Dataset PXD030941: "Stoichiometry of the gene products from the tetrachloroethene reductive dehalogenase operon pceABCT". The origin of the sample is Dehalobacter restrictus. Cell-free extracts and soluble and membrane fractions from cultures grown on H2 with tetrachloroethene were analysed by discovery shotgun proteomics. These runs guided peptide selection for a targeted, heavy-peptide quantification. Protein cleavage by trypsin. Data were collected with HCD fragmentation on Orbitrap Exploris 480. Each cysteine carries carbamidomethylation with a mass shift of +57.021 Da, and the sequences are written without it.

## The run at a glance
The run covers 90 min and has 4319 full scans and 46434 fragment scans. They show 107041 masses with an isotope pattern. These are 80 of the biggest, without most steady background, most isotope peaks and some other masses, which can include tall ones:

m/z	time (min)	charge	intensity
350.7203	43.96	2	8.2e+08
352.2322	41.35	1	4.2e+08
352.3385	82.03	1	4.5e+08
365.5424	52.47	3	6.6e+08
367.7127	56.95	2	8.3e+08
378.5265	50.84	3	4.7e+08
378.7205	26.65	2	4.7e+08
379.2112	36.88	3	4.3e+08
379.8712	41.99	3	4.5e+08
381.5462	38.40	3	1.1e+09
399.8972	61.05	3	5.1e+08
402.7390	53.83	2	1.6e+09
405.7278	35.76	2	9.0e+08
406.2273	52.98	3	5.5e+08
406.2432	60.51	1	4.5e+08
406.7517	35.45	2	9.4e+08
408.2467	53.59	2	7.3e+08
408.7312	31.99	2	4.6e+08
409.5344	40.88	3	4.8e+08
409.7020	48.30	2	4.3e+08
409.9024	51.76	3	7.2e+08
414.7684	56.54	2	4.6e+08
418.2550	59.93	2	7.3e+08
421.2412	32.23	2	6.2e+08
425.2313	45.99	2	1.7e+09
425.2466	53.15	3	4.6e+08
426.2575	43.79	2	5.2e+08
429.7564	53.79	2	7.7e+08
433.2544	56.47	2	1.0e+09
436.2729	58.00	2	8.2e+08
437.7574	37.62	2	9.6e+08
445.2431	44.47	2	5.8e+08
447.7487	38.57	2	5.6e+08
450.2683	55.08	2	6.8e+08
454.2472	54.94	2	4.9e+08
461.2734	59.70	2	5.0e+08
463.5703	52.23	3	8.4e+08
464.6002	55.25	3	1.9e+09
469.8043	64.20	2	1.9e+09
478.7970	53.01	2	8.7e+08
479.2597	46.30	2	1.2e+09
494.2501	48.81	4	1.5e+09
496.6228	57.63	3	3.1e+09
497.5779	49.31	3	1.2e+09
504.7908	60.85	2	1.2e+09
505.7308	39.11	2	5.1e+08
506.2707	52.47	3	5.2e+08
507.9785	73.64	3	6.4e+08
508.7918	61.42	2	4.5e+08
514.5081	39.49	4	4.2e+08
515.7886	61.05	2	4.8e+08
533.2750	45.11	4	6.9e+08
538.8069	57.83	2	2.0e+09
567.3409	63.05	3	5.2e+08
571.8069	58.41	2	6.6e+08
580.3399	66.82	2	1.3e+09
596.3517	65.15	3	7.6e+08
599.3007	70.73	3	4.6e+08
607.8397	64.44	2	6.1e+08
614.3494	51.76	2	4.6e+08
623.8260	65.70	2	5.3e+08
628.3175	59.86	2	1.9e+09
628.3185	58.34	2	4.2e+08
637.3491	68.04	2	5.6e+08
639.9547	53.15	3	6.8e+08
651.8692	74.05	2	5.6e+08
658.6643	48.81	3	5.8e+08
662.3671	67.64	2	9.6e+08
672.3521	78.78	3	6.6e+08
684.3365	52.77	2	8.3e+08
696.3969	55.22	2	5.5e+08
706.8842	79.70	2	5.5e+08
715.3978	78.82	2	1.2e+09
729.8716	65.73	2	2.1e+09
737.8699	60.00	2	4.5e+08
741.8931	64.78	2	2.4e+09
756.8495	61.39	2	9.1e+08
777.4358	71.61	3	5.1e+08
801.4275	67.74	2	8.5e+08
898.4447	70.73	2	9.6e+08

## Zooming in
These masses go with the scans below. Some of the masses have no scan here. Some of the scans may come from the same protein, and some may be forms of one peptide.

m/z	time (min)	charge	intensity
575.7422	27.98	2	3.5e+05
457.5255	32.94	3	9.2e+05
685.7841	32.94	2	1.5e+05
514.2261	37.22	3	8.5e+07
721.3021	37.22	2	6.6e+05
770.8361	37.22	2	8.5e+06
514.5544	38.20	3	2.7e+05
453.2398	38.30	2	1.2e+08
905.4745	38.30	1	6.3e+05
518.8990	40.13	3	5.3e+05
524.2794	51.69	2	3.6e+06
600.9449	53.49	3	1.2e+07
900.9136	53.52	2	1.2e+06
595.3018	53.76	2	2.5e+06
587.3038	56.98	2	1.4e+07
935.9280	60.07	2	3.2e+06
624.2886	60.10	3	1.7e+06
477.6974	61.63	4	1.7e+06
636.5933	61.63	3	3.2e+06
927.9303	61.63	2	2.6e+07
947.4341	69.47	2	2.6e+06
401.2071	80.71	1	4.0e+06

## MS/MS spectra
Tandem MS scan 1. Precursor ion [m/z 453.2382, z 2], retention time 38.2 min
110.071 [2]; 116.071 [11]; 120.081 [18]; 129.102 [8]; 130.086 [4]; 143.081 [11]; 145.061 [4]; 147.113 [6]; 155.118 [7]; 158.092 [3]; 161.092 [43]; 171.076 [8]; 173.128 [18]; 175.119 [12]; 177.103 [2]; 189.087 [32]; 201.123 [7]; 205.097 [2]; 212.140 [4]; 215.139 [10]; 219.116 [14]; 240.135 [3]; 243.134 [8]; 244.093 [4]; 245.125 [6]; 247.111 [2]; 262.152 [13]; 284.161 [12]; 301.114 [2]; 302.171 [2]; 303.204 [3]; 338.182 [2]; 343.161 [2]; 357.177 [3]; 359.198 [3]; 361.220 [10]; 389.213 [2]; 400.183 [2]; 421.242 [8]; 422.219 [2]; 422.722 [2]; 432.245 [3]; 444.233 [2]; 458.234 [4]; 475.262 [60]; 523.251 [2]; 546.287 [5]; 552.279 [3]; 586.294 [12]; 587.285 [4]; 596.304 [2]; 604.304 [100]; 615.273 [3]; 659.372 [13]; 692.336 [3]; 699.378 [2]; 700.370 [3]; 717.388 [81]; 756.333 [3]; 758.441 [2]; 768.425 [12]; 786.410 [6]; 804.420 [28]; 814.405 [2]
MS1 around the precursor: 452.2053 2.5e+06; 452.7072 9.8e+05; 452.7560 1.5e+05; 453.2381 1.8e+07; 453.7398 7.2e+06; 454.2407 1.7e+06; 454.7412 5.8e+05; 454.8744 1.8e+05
Peak identities: y1 at 175.119 | y2 at 262.152 | y3 at 361.220 | y4 at 475.262 | y5 at 604.304 | y6 at 717.388 | y6(2+) at 359.198 | y7 at 804.420 | b2 at 189.087 | b3 at 302.171 | y1-NH3 at 158.092 | y2-NH3 at 245.125 | y4-NH3 at 458.234 | y5-H2O at 586.294 | y6-H2O at 699.378 | y7-H2O at 786.410 | b2-H2O at 171.076 | b3-H2O at 284.161 | a2 at 161.092 | precursor-H2O(2+) at 444.233 | internal SL-CO at 173.128 | internal SL at 201.123 | internal LE-CO at 215.139 | internal LE at 243.134 | internal EN at 244.093 | internal ENV at 343.161 | internal LEN at 357.177
Ranking:
* TSLENVSR: 99%

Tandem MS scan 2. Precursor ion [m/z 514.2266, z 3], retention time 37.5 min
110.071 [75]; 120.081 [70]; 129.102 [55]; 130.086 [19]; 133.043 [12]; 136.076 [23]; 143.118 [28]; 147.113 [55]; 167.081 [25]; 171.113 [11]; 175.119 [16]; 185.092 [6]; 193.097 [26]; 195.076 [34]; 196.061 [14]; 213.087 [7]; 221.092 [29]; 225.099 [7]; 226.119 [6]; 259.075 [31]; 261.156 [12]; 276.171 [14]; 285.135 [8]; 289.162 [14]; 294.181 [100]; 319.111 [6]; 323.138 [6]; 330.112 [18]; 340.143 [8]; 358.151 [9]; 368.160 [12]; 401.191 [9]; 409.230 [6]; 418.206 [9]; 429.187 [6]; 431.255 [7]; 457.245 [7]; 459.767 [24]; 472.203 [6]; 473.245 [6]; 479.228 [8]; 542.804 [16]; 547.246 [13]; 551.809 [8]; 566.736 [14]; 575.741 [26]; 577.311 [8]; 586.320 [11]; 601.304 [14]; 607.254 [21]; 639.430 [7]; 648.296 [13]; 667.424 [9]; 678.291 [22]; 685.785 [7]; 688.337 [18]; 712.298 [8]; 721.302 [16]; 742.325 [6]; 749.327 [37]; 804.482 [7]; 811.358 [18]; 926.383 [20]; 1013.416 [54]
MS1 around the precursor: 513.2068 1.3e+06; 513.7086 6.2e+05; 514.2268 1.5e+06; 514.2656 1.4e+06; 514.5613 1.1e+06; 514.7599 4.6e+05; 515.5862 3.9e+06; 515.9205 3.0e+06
Peak identities: y1 at 175.119 | y2 at 289.162 | y3 at 418.206 | y4 at 547.246 | y5 at 648.296 | y6 at 811.358 | y7 at 926.383 | y8 at 1013.416 | y9(2+) at 575.741 | y11(2+) at 685.785 | y12(2+) at 721.302 | b2 at 171.113 | y9-H2O(2+) at 566.736 | b7-H2O at 712.298 | a2 at 143.118 | internal GYH at 358.151 | internal AGYH at 429.187 | imm. H at 110.071 | imm. Y at 136.076
Ranking:
* VAGYHSDYTEENR: 99%

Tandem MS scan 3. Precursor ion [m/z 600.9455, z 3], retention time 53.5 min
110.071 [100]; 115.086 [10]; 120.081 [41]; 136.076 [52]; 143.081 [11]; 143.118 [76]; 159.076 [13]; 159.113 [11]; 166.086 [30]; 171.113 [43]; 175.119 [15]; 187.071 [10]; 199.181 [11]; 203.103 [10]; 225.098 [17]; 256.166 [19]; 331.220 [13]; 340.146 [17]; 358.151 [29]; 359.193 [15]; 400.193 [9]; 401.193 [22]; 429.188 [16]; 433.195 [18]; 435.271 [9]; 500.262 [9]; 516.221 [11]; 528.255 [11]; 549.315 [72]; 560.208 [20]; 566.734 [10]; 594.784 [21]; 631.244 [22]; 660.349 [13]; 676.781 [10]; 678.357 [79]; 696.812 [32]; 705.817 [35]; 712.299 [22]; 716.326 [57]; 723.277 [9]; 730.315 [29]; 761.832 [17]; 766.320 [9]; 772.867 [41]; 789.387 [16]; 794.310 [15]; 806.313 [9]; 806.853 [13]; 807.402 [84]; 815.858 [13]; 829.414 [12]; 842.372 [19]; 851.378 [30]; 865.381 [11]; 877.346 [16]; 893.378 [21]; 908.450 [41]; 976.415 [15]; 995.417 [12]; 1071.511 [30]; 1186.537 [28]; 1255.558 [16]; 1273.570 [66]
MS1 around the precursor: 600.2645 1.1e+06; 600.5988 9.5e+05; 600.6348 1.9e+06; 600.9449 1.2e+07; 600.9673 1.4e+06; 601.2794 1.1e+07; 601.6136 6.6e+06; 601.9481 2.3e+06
Compared with scan 2, this peptide measures about 260.16 Da heavier. Shared peaks include that scan's b2. Shifted by that mass: that scan's y1 to 435.271 (y3 here), y2 to 549.315 (y4 here), y3 to 678.357 (y5 here), y4 to 807.402 (y6 here), y5 to 908.450 (y7 here).
Peak identities: y1 at 166.086 | y3 at 435.271 | y4 at 549.315 | y5 at 678.357 | y6 at 807.402 | y7 at 908.450 | y8 at 1071.511 | y9 at 1186.537 | y10 at 1273.570 | y11(2+) at 705.817 | y13(2+) at 815.858 | y14(2+) at 851.378 | b2 at 171.113 | b5 at 528.255 | b7 at 730.315 | b8 at 893.378 | b13(2+) at 761.832 | y5-H2O at 660.349 | y6-H2O at 789.387 | y10-H2O at 1255.558 | y11-H2O(2+) at 696.812 | y13-H2O(2+) at 806.853 | y14-H2O(2+) at 842.372 | b7-H2O at 712.299 | b9-H2O at 976.415 | a2 at 143.118 | a5 at 500.262 | a8 at 865.381 | internal HS at 225.098 | internal GYH at 358.151 | internal ENR at 400.193 | internal AGYH at 429.188 | imm. H at 110.071 | imm. F at 120.081 | imm. Y at 136.076
Ranking:
* VAGYHSDYTEENRIF: 99%

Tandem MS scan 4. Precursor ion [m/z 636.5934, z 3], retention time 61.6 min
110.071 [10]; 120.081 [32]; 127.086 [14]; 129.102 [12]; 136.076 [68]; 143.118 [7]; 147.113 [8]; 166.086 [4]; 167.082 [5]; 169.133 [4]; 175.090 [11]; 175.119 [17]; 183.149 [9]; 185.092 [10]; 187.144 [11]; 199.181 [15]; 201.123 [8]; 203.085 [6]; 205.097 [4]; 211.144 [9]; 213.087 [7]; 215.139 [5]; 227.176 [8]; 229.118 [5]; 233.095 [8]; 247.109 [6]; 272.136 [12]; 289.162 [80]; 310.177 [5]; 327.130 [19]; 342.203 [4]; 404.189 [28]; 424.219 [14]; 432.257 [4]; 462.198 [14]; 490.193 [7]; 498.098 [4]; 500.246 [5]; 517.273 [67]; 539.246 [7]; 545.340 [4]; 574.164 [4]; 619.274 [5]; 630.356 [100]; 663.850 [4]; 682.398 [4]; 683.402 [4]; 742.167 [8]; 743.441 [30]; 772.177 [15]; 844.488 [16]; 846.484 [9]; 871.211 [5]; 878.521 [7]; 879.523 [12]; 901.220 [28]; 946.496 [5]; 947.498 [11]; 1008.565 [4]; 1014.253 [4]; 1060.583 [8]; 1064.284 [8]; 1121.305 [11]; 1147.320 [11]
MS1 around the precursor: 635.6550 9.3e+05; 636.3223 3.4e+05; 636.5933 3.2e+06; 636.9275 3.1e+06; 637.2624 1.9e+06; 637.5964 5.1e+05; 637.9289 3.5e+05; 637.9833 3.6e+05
Peak identities: y1 at 175.119 | y2 at 289.162 | y3 at 404.189 | y4 at 517.273 | y5 at 630.356 | y6 at 743.441 | y7 at 844.488 | b2 at 203.085 | b7 at 772.177 | b8 at 901.220 | b9 at 1064.284 | y2-NH3 at 272.136 | y4-NH3 at 500.246 | b10-H2O at 1147.320 | a2 at 175.090 | internal TI-CO at 187.144 | internal IL-CO at 199.181 | internal LD-CO at 201.123 | internal TI at 215.139 | internal IL at 227.176 | internal LD at 229.118 | internal LLD at 342.203 | imm. Y at 136.076
Ranking:
* AMASNEDEYTILLDNR with an iron(III) ion in place of three protons (+52.911 Da); the site is not settled: 90%

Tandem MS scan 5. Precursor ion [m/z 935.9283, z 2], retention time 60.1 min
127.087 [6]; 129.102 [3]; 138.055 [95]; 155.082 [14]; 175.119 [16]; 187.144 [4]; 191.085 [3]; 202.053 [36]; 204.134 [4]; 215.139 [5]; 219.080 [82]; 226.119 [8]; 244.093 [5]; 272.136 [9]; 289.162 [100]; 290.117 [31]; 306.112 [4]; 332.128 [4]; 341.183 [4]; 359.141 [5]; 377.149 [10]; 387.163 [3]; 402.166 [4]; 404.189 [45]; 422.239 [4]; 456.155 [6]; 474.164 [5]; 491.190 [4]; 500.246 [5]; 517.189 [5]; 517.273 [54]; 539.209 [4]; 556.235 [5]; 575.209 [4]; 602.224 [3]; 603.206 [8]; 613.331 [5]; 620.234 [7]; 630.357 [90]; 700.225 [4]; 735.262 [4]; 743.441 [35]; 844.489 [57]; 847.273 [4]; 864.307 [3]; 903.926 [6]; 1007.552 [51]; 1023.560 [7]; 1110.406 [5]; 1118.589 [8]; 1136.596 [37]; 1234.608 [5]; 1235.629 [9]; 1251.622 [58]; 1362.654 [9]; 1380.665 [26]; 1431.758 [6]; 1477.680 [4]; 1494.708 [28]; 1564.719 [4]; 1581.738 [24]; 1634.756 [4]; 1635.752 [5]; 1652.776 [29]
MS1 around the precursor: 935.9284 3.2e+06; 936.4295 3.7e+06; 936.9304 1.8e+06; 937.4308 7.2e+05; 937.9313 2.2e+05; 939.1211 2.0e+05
Relative to scan 4, this peptide measures about 36.92 Da lighter. Recurring here: scan 4's y1, y2, y3, y4, y5, y6 and y7. Moved by the same mass: scan 4's b7 to 735.262, b8 to 864.307.
Peak identities: y1 at 175.119 | y2 at 289.162 | y3 at 404.189 | y4 at 517.273 | y5 at 630.357 | y6 at 743.441 | y7 at 844.489 | y8 at 1007.552 | y9 at 1136.596 | y10 at 1251.622 | y11 at 1380.665 | y12 at 1494.708 | y13 at 1581.738 | y14 at 1652.776 | b2 at 219.080 | b3 at 290.117 | b4 at 377.149 | b5 at 491.190 | b6 at 620.234 | b7 at 735.262 | b8 at 864.307 | y2-NH3 at 272.136 | y3-NH3 at 387.163 | y4-NH3 at 500.246 | y5-NH3 at 613.331 | y9-H2O at 1118.589 | y11-H2O at 1362.654 | y12-NH3 at 1477.680 | y13-NH3 at 1564.719 | y14-H2O at 1634.756 | y14-NH3 at 1635.752 | b2-CH4SO at 155.082 | b3-CH4SO at 226.119 | b4-H2O at 359.141 | b5-NH3 at 474.164 | b6-CH4SO at 556.235 | b6-H2O at 602.224 | b6-NH3 at 603.206 | b8-NH3 at 847.273 | b10-H2O at 1110.406 | a2 at 191.085 | precursor-CH4SO(2+) at 903.926 | internal TI-CO at 187.144 | internal TI at 215.139 | internal NE at 244.093 | internal M(+15.99)AS at 306.112
Ranking:
* AM(+15.99)ASNEDEYTILLDNR: 99%

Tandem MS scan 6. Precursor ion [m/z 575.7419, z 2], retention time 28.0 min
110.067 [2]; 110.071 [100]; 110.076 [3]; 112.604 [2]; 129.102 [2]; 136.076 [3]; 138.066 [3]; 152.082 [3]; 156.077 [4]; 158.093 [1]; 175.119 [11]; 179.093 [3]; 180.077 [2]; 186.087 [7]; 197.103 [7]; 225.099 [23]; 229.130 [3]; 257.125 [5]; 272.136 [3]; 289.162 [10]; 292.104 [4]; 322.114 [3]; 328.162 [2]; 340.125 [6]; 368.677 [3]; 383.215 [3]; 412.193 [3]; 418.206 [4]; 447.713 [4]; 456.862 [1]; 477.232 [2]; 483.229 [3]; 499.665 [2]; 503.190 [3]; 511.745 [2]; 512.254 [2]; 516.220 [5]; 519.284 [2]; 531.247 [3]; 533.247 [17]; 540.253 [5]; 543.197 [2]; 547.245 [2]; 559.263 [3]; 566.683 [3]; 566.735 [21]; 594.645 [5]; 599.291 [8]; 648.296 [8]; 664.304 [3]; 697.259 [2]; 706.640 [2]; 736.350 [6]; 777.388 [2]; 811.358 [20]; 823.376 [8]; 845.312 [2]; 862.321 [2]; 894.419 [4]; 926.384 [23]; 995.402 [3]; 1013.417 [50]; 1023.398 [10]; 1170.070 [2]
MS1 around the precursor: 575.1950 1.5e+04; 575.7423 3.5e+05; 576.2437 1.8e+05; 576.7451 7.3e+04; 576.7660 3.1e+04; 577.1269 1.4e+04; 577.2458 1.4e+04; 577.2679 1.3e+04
Relative to scan 2, the neutral mass is about 390.19 Da lighter. Recurring here: scan 2's y1, y2, y3, y4, y5, y6, y7 and y8.
Peak identities: y1 at 175.119 | y2 at 289.162 | y3 at 418.206 | y4 at 547.245 | y5 at 648.296 | y6 at 811.358 | y7 at 926.384 | y8 at 1013.417 | b2 at 225.099 | b3 at 340.125 | b4 at 503.190 | b7 at 862.321 | y1-NH3 at 158.093 | y2-NH3 at 272.136 | y8-H2O at 995.402 | b3-H2O at 322.114 | a2 at 197.103 | precursor-H2O(2+) at 566.735 | imm. H at 110.071 | imm. Y at 136.076
Ranking:
* HSDYTEENR: 99%

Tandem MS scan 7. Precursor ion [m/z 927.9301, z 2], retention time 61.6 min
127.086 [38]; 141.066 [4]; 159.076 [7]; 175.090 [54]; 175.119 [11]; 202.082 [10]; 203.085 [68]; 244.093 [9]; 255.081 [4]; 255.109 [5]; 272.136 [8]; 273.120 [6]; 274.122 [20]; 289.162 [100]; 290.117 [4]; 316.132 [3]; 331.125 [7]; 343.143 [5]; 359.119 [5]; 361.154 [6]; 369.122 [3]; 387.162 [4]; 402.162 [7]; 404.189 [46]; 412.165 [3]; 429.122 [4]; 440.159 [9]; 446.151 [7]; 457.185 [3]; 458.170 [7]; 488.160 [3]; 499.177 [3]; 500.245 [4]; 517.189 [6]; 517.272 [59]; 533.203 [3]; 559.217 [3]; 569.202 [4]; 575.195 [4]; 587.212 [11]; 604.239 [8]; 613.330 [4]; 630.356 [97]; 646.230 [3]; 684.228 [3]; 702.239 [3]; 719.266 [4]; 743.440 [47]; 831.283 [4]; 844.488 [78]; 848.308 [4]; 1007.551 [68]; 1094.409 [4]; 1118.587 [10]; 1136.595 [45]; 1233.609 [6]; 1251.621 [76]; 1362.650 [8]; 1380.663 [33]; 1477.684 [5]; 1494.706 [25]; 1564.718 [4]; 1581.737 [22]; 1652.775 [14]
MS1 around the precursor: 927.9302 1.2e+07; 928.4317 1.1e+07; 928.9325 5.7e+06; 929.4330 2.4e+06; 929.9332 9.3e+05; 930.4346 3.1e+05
Compared with scan 5, this peptide measures about 16.00 Da lighter. Shared peaks include scan 5's y7, y8, y9, y10, y11, y12, y13 and y14. Shifted by that mass: that scan's b2 to 203.085, b3 to 274.122, b4 to 361.154, b6 to 604.239, b7 to 719.266.
Peak identities: y1 at 175.119 | y2 at 289.162 | y3 at 404.189 | y4 at 517.272 | y5 at 630.356 | y6 at 743.440 | y7 at 844.488 | y8 at 1007.551 | y9 at 1136.595 | y10 at 1251.621 | y11 at 1380.663 | y12 at 1494.706 | y13 at 1581.737 | y14 at 1652.775 | b2 at 203.085 | b3 at 274.122 | b4 at 361.154 | b6 at 604.239 | b7 at 719.266 | b8 at 848.308 | y2-NH3 at 272.136 | y3-NH3 at 387.162 | y4-NH3 at 500.245 | y5-NH3 at 613.330 | y9-H2O at 1118.587 | y10-H2O at 1233.609 | y11-H2O at 1362.650 | y12-NH3 at 1477.684 | y13-NH3 at 1564.718 | b4-H2O at 343.143 | b5-H2O at 457.185 | b5-NH3 at 458.170 | b6-NH3 at 587.212 | b7-NH3 at 702.239 | b8-NH3 at 831.283 | b10-H2O at 1094.409 | a2 at 175.090 | internal AS-H2O at 141.066 | internal AS at 159.076 | internal SN at 202.082 | internal NE at 244.093 | internal ASN-H2O at 255.109 | internal ASN at 273.120 | internal MAS at 290.117 | internal SNE at 331.125 | internal NED at 359.119 | internal ASNE at 402.162 | internal SNED at 446.151 | internal NEDE at 488.160
Ranking:
* AMASNEDEYTILLDNR: 99%

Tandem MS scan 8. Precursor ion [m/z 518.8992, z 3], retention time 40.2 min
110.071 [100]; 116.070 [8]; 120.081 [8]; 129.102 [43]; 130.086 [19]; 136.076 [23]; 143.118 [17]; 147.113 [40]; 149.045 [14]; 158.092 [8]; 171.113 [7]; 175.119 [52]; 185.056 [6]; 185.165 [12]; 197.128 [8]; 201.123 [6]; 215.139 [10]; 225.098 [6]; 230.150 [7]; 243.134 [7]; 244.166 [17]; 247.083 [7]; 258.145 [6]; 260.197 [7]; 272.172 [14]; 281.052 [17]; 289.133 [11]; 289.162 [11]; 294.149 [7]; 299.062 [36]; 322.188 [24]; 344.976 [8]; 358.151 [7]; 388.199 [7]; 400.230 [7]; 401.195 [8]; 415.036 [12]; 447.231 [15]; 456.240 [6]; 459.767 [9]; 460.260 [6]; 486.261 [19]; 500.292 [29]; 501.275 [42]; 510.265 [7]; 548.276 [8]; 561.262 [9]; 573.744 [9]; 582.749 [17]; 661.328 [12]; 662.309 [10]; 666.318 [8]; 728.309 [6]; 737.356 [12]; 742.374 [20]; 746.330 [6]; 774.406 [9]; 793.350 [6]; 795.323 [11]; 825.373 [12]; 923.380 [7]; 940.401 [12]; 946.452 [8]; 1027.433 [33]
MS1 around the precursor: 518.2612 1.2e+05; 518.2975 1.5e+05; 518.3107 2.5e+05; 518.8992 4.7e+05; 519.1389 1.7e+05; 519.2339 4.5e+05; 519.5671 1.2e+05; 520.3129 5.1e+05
Peak identities: y1 at 175.119 | y2 at 289.162 | y4 at 561.262 | y5 at 662.309 | y6 at 825.373 | y7 at 940.401 | y8 at 1027.433 | y9(2+) at 582.749 | y12(2+) at 728.309 | b2 at 171.113 | y1-NH3 at 158.092 | y7-NH3 at 923.380 | y9-H2O(2+) at 573.744 | a2 at 143.118 | internal GYH at 358.151 | imm. H at 110.071 | imm. Y at 136.076
Ranking:
* VAGYHSDYTE(+14.02)ENR: 45%
* VAGYHSDYTEE(+14.02)NR: 45%
Positional isomers that this scan does not fully resolve.

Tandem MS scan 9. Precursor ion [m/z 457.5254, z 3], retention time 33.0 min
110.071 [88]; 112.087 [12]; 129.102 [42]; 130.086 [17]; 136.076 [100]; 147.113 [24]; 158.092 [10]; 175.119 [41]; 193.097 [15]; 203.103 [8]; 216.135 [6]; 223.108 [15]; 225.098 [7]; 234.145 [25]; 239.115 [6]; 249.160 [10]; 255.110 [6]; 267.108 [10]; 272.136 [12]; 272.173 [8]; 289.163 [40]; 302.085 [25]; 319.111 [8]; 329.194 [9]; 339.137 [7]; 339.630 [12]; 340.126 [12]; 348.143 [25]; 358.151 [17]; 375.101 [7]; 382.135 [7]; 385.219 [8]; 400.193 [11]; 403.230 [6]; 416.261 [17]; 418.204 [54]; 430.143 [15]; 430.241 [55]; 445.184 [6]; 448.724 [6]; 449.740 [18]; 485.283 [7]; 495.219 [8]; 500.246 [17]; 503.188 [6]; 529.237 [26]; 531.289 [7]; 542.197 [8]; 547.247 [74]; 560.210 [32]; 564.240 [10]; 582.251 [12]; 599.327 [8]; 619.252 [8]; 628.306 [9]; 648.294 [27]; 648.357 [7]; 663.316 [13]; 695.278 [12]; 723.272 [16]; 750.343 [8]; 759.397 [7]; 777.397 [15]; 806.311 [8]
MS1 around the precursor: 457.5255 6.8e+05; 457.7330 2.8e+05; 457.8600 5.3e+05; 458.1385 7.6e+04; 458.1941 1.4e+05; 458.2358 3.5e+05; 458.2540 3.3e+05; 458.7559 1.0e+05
Against scan 2, the neutral mass is about 170.10 Da lighter. Recurring here: that scan's y1, y2, y3, y4 and y5.
Peak identities: y1 at 175.119 | y2 at 289.163 | y3 at 418.204 | y4 at 547.247 | y5 at 648.294 | b3 at 358.151 | b4 at 445.184 | b5 at 560.210 | b6 at 723.272 | y1-NH3 at 158.092 | y2-NH3 at 272.136 | y3-H2O at 400.193 | y4-H2O at 529.237 | b5-H2O at 542.197 | b7-H2O at 806.311 | a2 at 193.097 | a6 at 695.278 | internal HS at 225.098 | internal HSD at 340.126 | internal YHSD at 503.188 | imm. H at 110.071 | imm. R-NH3 at 112.087 | imm. Y at 136.076
Ranking:
* GYHSDYTEENR: 99%

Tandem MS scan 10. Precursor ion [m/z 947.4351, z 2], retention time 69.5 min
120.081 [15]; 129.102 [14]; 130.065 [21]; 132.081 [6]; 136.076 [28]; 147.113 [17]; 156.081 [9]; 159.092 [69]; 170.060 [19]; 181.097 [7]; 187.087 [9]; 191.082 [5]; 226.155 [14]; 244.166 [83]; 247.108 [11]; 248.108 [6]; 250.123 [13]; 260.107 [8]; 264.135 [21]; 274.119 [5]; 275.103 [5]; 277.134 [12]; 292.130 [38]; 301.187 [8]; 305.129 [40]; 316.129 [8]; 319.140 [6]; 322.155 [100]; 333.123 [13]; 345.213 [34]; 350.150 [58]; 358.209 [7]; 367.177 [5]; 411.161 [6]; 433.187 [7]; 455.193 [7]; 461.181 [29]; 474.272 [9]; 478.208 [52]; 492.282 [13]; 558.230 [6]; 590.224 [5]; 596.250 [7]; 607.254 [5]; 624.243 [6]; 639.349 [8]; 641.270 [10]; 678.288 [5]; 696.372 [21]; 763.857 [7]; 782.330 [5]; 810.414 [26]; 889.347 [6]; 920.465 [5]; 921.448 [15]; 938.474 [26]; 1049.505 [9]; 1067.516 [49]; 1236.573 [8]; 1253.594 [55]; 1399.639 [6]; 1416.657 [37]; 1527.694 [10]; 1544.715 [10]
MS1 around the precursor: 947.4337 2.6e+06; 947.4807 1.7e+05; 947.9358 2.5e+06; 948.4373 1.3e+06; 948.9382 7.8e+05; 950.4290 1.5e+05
Peak identities: y1 at 147.113 | y2 at 244.166 | y3 at 345.213 | y4 at 492.282 | y5 at 639.349 | y6 at 696.372 | y7 at 810.414 | y8 at 938.474 | y9 at 1067.516 | y10 at 1253.594 | y11 at 1416.657 | y12 at 1544.715 | b2 at 350.150 | b3 at 478.208 | b4 at 641.270 | y1-H2O at 129.102 | y2-H2O at 226.155 | y4-H2O at 474.272 | y8-H2O at 920.465 | y8-NH3 at 921.448 | y9-H2O at 1049.505 | y10-NH3 at 1236.573 | y11-NH3 at 1399.639 | y12-NH3 at 1527.694 | y12-H2O(2+) at 763.857 | b3-NH3 at 461.181 | b4-NH3 at 624.243 | a2 at 322.155 | internal YQ-CO at 264.135 | internal YQ at 292.130 | internal WE at 316.129 | internal NGF at 319.140 | internal YQY at 455.193 | internal WEQN at 558.230 | internal QYWE at 607.254 | imm. F at 120.081 | imm. Y at 136.076 | imm. W at 159.092
Ranking:
* WYQYWEQNGFFTPK: 99%

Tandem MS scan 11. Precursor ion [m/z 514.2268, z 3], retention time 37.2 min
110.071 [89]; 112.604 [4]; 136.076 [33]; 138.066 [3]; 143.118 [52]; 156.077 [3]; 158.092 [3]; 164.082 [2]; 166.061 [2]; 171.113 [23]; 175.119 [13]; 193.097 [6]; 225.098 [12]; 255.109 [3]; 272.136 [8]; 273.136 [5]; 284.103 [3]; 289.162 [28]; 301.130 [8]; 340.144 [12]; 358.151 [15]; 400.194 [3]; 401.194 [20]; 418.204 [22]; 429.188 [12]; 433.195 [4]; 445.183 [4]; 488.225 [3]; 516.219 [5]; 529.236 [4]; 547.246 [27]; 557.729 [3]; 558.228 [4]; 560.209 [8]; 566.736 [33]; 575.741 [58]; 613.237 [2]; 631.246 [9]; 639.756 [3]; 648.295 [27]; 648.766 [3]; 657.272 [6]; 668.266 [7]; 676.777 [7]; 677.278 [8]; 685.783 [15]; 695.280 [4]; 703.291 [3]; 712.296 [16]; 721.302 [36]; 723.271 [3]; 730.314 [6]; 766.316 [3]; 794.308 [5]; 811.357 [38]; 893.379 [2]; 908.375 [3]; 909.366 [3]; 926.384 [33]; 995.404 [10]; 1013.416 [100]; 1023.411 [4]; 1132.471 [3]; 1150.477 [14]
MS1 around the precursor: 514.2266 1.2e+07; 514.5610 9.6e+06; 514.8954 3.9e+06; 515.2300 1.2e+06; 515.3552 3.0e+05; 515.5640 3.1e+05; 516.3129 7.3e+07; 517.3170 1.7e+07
Same precursor as scan 2 and at about the same time. Recurring here: that scan's y4, y5, y6, y7, y8, y9(2+), y11(2+) and y12(2+).
Peak identities: y1 at 175.119 | y2 at 289.162 | y3 at 418.204 | y4 at 547.246 | y5 at 648.295 | y6 at 811.357 | y7 at 926.384 | y8 at 1013.416 | y9 at 1150.477 | y9(2+) at 575.741 | y10(2+) at 657.272 | y11(2+) at 685.783 | y12(2+) at 721.302 | b2 at 171.113 | b7 at 730.314 | b8 at 893.379 | y1-NH3 at 158.092 | y2-NH3 at 272.136 | y3-H2O at 400.194 | y4-H2O at 529.236 | y7-H2O at 908.375 | y7-NH3 at 909.366 | y8-H2O at 995.404 | y9-H2O at 1132.471 | y9-H2O(2+) at 566.736 | y10-NH3(2+) at 648.766 | y11-H2O(2+) at 676.777 | a2 at 143.118 | internal HS at 225.098 | internal YH-CO at 273.136 | internal YH at 301.130 | internal GYH at 358.151 | internal AGYH at 429.188 | internal GYHS at 445.183 | imm. H at 110.071 | imm. Y at 136.076 | y11-H2O(2+) 13C at 677.278
Ranking:
* VAGYHSDYTEENR: 99%

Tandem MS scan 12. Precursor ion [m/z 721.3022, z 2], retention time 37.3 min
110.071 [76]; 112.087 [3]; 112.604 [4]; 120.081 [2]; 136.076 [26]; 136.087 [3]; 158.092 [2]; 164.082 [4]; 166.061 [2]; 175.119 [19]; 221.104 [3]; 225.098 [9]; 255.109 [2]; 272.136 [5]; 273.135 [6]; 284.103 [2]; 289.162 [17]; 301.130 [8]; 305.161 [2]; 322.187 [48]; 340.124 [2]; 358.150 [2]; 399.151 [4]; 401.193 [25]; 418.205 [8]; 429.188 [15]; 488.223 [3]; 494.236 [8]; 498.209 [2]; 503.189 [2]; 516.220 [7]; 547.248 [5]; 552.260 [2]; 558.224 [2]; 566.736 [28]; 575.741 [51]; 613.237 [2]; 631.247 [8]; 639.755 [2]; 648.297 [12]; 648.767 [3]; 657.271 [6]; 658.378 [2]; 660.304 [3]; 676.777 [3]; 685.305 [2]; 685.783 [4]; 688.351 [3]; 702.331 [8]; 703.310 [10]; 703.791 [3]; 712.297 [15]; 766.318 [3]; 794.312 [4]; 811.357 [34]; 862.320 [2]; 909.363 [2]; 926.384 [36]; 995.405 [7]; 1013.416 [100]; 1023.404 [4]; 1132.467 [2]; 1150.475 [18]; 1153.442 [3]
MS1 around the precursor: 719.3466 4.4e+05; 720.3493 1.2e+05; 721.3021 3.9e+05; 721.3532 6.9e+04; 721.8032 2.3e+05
Against scan 9, the neutral mass is about 71.04 Da heavier. The peaks in common include that scan's y1, y2, y3, y4 and y5. Shifted by that mass: that scan's b3 to 429.188 (b4 here), b4 to 516.220 (b5 here), b5 to 631.247 (b6 here), b6 to 794.312 (b7 here).
Peak identities: y1 at 175.119 | y2 at 289.162 | y3 at 418.205 | y4 at 547.248 | y5 at 648.297 | y6 at 811.357 | y7 at 926.384 | y8 at 1013.416 | y9 at 1150.475 | y9(2+) at 575.741 | y10(2+) at 657.271 | y11(2+) at 685.783 | b4 at 429.188 | b5 at 516.220 | b6 at 631.247 | b7 at 794.312 | b10 at 1153.442 | y1-NH3 at 158.092 | y2-NH3 at 272.136 | y7-NH3 at 909.363 | y8-H2O at 995.405 | y9-H2O at 1132.467 | y9-H2O(2+) at 566.736 | y11-H2O(2+) at 676.777 | b5-H2O at 498.209 | b6-H2O at 613.237 | a4 at 401.193 | a5 at 488.223 | a7 at 766.318 | precursor-H2O(2+) at 712.297 | internal HS at 225.098 | internal YH-CO at 273.135 | internal YH at 301.130 | internal HSD at 340.124 | internal GYH at 358.150 | internal YHSD at 503.189 | imm. H at 110.071 | imm. R-NH3 at 112.087 | imm. Y at 136.076
Ranking:
* AGYHSDYTEENR: 99%

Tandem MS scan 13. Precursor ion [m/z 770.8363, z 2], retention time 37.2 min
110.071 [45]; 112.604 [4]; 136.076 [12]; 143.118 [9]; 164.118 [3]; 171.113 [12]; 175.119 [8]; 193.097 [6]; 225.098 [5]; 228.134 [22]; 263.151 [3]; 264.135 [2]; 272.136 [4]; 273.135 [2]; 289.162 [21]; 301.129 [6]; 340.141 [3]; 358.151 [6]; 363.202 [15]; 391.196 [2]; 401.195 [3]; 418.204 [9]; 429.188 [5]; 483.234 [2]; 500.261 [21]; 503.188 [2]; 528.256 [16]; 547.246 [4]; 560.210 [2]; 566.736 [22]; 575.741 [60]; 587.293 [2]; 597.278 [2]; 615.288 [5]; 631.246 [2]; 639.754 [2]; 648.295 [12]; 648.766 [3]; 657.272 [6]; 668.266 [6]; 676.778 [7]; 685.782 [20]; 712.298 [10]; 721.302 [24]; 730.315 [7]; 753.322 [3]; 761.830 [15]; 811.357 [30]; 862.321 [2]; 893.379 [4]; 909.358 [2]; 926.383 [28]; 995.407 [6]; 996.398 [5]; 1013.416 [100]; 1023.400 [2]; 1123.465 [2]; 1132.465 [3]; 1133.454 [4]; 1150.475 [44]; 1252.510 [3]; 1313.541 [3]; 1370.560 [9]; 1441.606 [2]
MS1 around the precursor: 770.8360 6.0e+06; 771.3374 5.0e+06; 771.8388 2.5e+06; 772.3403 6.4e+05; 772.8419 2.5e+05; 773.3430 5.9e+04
Same neutral mass as scan 2, at another charge and at about the same time. The peaks in common include that scan's y4, y5, y6, y7, y8, y9(2+), y11(2+) and y12(2+).
Peak identities: y1 at 175.119 | y2 at 289.162 | y3 at 418.204 | y4 at 547.246 | y5 at 648.295 | y6 at 811.357 | y7 at 926.383 | y8 at 1013.416 | y9 at 1150.475 | y9(2+) at 575.741 | y10 at 1313.541 | y10(2+) at 657.272 | y11 at 1370.560 | y11(2+) at 685.782 | y12 at 1441.606 | y12(2+) at 721.302 | b2 at 171.113 | b3 at 228.134 | b4 at 391.196 | b5 at 528.256 | b6 at 615.288 | b7 at 730.315 | b8 at 893.379 | b10 at 1123.465 | b11 at 1252.510 | y2-NH3 at 272.136 | y7-NH3 at 909.358 | y8-H2O at 995.407 | y8-NH3 at 996.398 | y9-H2O at 1132.465 | y9-NH3 at 1133.454 | y9-H2O(2+) at 566.736 | y10-NH3(2+) at 648.766 | y11-H2O(2+) at 676.778 | b6-H2O at 597.278 | b7-H2O at 712.298 | a2 at 143.118 | a4 at 363.202 | a5 at 500.261 | a6 at 587.293 | precursor-H2O(2+) at 761.830 | internal HS at 225.098 | internal YH-CO at 273.135 | internal YH at 301.129 | internal GYH at 358.151 | internal AGYH at 429.188 | internal YHSD at 503.188 | imm. H at 110.071 | imm. Y at 136.076
Ranking:
* VAGYHSDYTEENR: 99%

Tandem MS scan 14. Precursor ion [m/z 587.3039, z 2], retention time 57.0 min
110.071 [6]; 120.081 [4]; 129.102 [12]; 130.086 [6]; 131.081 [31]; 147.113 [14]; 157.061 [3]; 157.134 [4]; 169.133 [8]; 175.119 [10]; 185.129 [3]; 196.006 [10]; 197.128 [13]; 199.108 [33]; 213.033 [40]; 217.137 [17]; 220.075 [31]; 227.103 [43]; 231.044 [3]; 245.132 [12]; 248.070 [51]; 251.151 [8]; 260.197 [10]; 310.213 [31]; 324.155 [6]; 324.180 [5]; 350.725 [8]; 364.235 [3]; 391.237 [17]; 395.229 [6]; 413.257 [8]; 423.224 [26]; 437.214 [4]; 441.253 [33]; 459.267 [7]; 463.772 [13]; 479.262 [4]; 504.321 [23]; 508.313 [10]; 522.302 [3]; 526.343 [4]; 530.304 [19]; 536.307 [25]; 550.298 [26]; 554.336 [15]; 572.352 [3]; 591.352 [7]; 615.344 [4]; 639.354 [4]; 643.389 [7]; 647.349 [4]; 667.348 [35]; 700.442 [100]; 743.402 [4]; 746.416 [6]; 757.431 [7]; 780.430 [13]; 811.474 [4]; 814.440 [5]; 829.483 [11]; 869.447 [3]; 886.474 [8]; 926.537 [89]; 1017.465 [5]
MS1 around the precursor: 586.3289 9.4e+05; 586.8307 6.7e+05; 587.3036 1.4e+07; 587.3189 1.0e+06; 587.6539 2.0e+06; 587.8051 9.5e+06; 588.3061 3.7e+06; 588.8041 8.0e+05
Peak identities: y1 at 147.113 | y2 at 260.197 | y3 at 391.237 | y4 at 504.321 | y6 at 700.442 | y6(2+) at 350.725 | y7 at 829.483 | y8 at 926.537 | y8(2+) at 463.772 | b2 at 248.070 | y1-H2O at 129.102 | y1-NH3 at 130.086 | y7-H2O at 811.474 | a2 at 220.075 | internal PVI at 310.213 | internal PEP at 324.155 | internal PEPV at 423.224 | internal PVIM at 441.253 | internal PEPVI at 536.307 | internal PVIMI at 554.336 | internal PEPVIM at 667.348
Ranking:
* SCPEPVIMIK: 99%
Another precursor seems to contribute: IHLDAPVQENLANVAR [z=3] - y1 at 175.119 | b2 at 251.151 | b3 at 364.235 | y4 at 459.267 | b4 at 479.262 | y5 at 530.304 | b5 at 550.298 | y6 at 643.389 | b6 at 647.349 | b7 at 746.416 | y7 at 757.431 | y8 at 886.474

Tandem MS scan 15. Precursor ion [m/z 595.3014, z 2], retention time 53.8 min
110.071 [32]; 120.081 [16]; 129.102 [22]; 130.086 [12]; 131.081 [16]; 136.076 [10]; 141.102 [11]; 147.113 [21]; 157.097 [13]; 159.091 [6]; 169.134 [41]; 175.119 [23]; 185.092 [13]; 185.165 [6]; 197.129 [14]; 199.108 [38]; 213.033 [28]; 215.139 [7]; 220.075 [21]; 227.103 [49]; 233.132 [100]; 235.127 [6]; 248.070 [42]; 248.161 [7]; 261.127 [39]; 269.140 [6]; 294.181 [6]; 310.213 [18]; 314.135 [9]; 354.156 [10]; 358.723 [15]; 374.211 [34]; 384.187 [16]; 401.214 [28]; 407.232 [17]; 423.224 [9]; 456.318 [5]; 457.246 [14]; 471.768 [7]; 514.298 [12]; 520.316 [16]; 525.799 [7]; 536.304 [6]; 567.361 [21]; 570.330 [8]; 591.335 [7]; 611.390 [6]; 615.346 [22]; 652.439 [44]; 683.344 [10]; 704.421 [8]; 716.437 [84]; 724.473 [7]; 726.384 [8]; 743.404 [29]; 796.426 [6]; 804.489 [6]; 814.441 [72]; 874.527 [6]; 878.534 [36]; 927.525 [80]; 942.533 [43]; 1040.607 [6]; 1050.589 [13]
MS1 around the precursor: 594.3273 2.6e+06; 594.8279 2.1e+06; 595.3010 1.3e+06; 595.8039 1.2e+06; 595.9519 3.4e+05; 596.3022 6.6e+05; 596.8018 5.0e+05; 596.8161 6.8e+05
Relative to scan 14, the neutral mass is about 15.99 Da heavier. Shared peaks include scan 14's b2 and y1. Shifted by that mass, divided by the ion's charge: that scan's y3 to 407.232, y4 to 520.316, y6 to 716.437, y6(2+) to 358.723, y8 to 942.533.
Peak identities: y1 at 147.113 | y3 at 407.232 | y4 at 520.316 | y6 at 716.437 | y6(2+) at 358.723 | y8 at 942.533 | y8(2+) at 471.768 | b2 at 248.070 | y1-H2O at 129.102 | y1-NH3 at 130.086 | y4-CH4SO at 456.318 | y6-CH4SO at 652.439 | y8-CH4SO at 878.534 | a2 at 220.075 | internal PVI at 310.213 | internal PEPV at 423.224 | internal PVIM(+15.99) at 457.246 | internal PEPVI at 536.304 | internal PVIM(+15.99)I at 570.330 | internal PEPVIM(+15.99) at 683.344
Ranking:
* SCPEPVIM(+15.99)IK: 99%
Another precursor seems to contribute: M(+15.99)ILAQTLPER [z=2] - y1 at 175.119 | b2 at 261.127 | b3 at 374.211 | y3 at 401.214 | y4 at 514.298 | y5 at 615.346 | y6 at 743.404 | y7 at 814.441 | y8 at 927.525 | y9 at 1040.607

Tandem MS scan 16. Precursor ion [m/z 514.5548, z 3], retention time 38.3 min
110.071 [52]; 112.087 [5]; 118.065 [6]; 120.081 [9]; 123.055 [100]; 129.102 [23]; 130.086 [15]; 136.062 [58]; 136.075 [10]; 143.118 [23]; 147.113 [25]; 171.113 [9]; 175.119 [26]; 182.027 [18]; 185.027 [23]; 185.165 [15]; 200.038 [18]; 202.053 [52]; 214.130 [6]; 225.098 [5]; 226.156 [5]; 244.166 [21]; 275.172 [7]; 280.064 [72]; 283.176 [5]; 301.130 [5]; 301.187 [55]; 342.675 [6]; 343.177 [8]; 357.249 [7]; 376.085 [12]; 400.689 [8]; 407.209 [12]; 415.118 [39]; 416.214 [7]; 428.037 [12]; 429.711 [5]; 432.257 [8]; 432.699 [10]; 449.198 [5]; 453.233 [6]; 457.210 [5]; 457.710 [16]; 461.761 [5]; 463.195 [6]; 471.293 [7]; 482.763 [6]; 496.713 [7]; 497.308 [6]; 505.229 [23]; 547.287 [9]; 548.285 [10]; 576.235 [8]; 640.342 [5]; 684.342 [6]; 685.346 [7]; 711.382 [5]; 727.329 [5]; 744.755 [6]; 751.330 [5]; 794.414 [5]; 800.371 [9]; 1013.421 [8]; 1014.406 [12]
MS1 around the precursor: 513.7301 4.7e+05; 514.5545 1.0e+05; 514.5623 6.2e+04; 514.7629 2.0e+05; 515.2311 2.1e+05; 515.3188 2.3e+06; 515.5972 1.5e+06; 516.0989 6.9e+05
Peak identities: y1 at 175.119 | y8 at 1014.406 | y9(2+) at 576.235 | b2 at 171.113 | a2 at 143.118 | imm. H at 110.071 | imm. R-NH3 at 112.087 | imm. Y at 136.075
Ranking:
* VAGYHSDYTEEN(+0.98)R: 35%

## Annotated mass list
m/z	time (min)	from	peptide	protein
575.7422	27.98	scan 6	HSDYTEENR	Preprotein translocase subunit TatB (A0A857DMM5)
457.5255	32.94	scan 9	GYHSDYTEENR	Preprotein translocase subunit TatB (A0A857DMM5)
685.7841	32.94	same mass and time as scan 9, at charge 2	GYHSDYTEENR	Preprotein translocase subunit TatB (A0A857DMM5)
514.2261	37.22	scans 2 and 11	VAGYHSDYTEENR	Preprotein translocase subunit TatB (A0A857DMM5)
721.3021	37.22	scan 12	AGYHSDYTEENR	Preprotein translocase subunit TatB (A0A857DMM5)
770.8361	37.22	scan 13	VAGYHSDYTEENR	Preprotein translocase subunit TatB (A0A857DMM5)
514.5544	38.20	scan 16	VAGYHSDYTEEN(+0.98)R (only a guess)	Preprotein translocase subunit TatB (A0A857DMM5), if the peptide is right
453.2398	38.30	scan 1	TSLENVSR	Preprotein translocase subunit TatB (A0A857DMM5)
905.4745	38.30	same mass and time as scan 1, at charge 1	TSLENVSR	Preprotein translocase subunit TatB (A0A857DMM5)
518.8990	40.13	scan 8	VAGYHSDYTE(+14.02)ENR (site uncertain)	Preprotein translocase subunit TatB (A0A857DMM5)
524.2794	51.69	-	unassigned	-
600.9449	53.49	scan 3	VAGYHSDYTEENRIF	Preprotein translocase subunit TatB (A0A857DMM5)
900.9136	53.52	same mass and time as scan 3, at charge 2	VAGYHSDYTEENRIF	Preprotein translocase subunit TatB (A0A857DMM5)
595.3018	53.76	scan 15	SCPEPVIM(+15.99)IK	Preprotein translocase subunit TatB (A0A857DMM5)
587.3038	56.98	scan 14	SCPEPVIMIK	Preprotein translocase subunit TatB (A0A857DMM5)
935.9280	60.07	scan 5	AM(+15.99)ASNEDEYTILLDNR	Preprotein translocase subunit TatB (A0A857DMM5)
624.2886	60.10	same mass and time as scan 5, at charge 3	AM(+15.99)ASNEDEYTILLDNR	Preprotein translocase subunit TatB (A0A857DMM5)
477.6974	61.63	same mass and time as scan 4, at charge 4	AMASNEDEYTILLDNR with an iron(III) ion in place of three protons (+52.911 Da); the site is not settled	Preprotein translocase subunit TatB (A0A857DMM5)
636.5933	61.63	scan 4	AMASNEDEYTILLDNR and an iron(III) ion in place of three protons (+52.911 Da), position not fixed by the fragments	Preprotein translocase subunit TatB (A0A857DMM5)
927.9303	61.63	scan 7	AMASNEDEYTILLDNR	Preprotein translocase subunit TatB (A0A857DMM5)
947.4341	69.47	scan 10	WYQYWEQNGFFTPK	valS
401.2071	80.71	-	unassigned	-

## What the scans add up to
- Scans 1, 2, 3, 4, 5, 6, 7, 8, 9, 11, 12, 13, 14 and 15: 8 peptides of Preprotein translocase subunit TatB (GQ588_13090, A0A857DMM5). These scans cover residues 10-19, 21-44 and 48-62 of its 69 residues. Scan 16 may belong here too.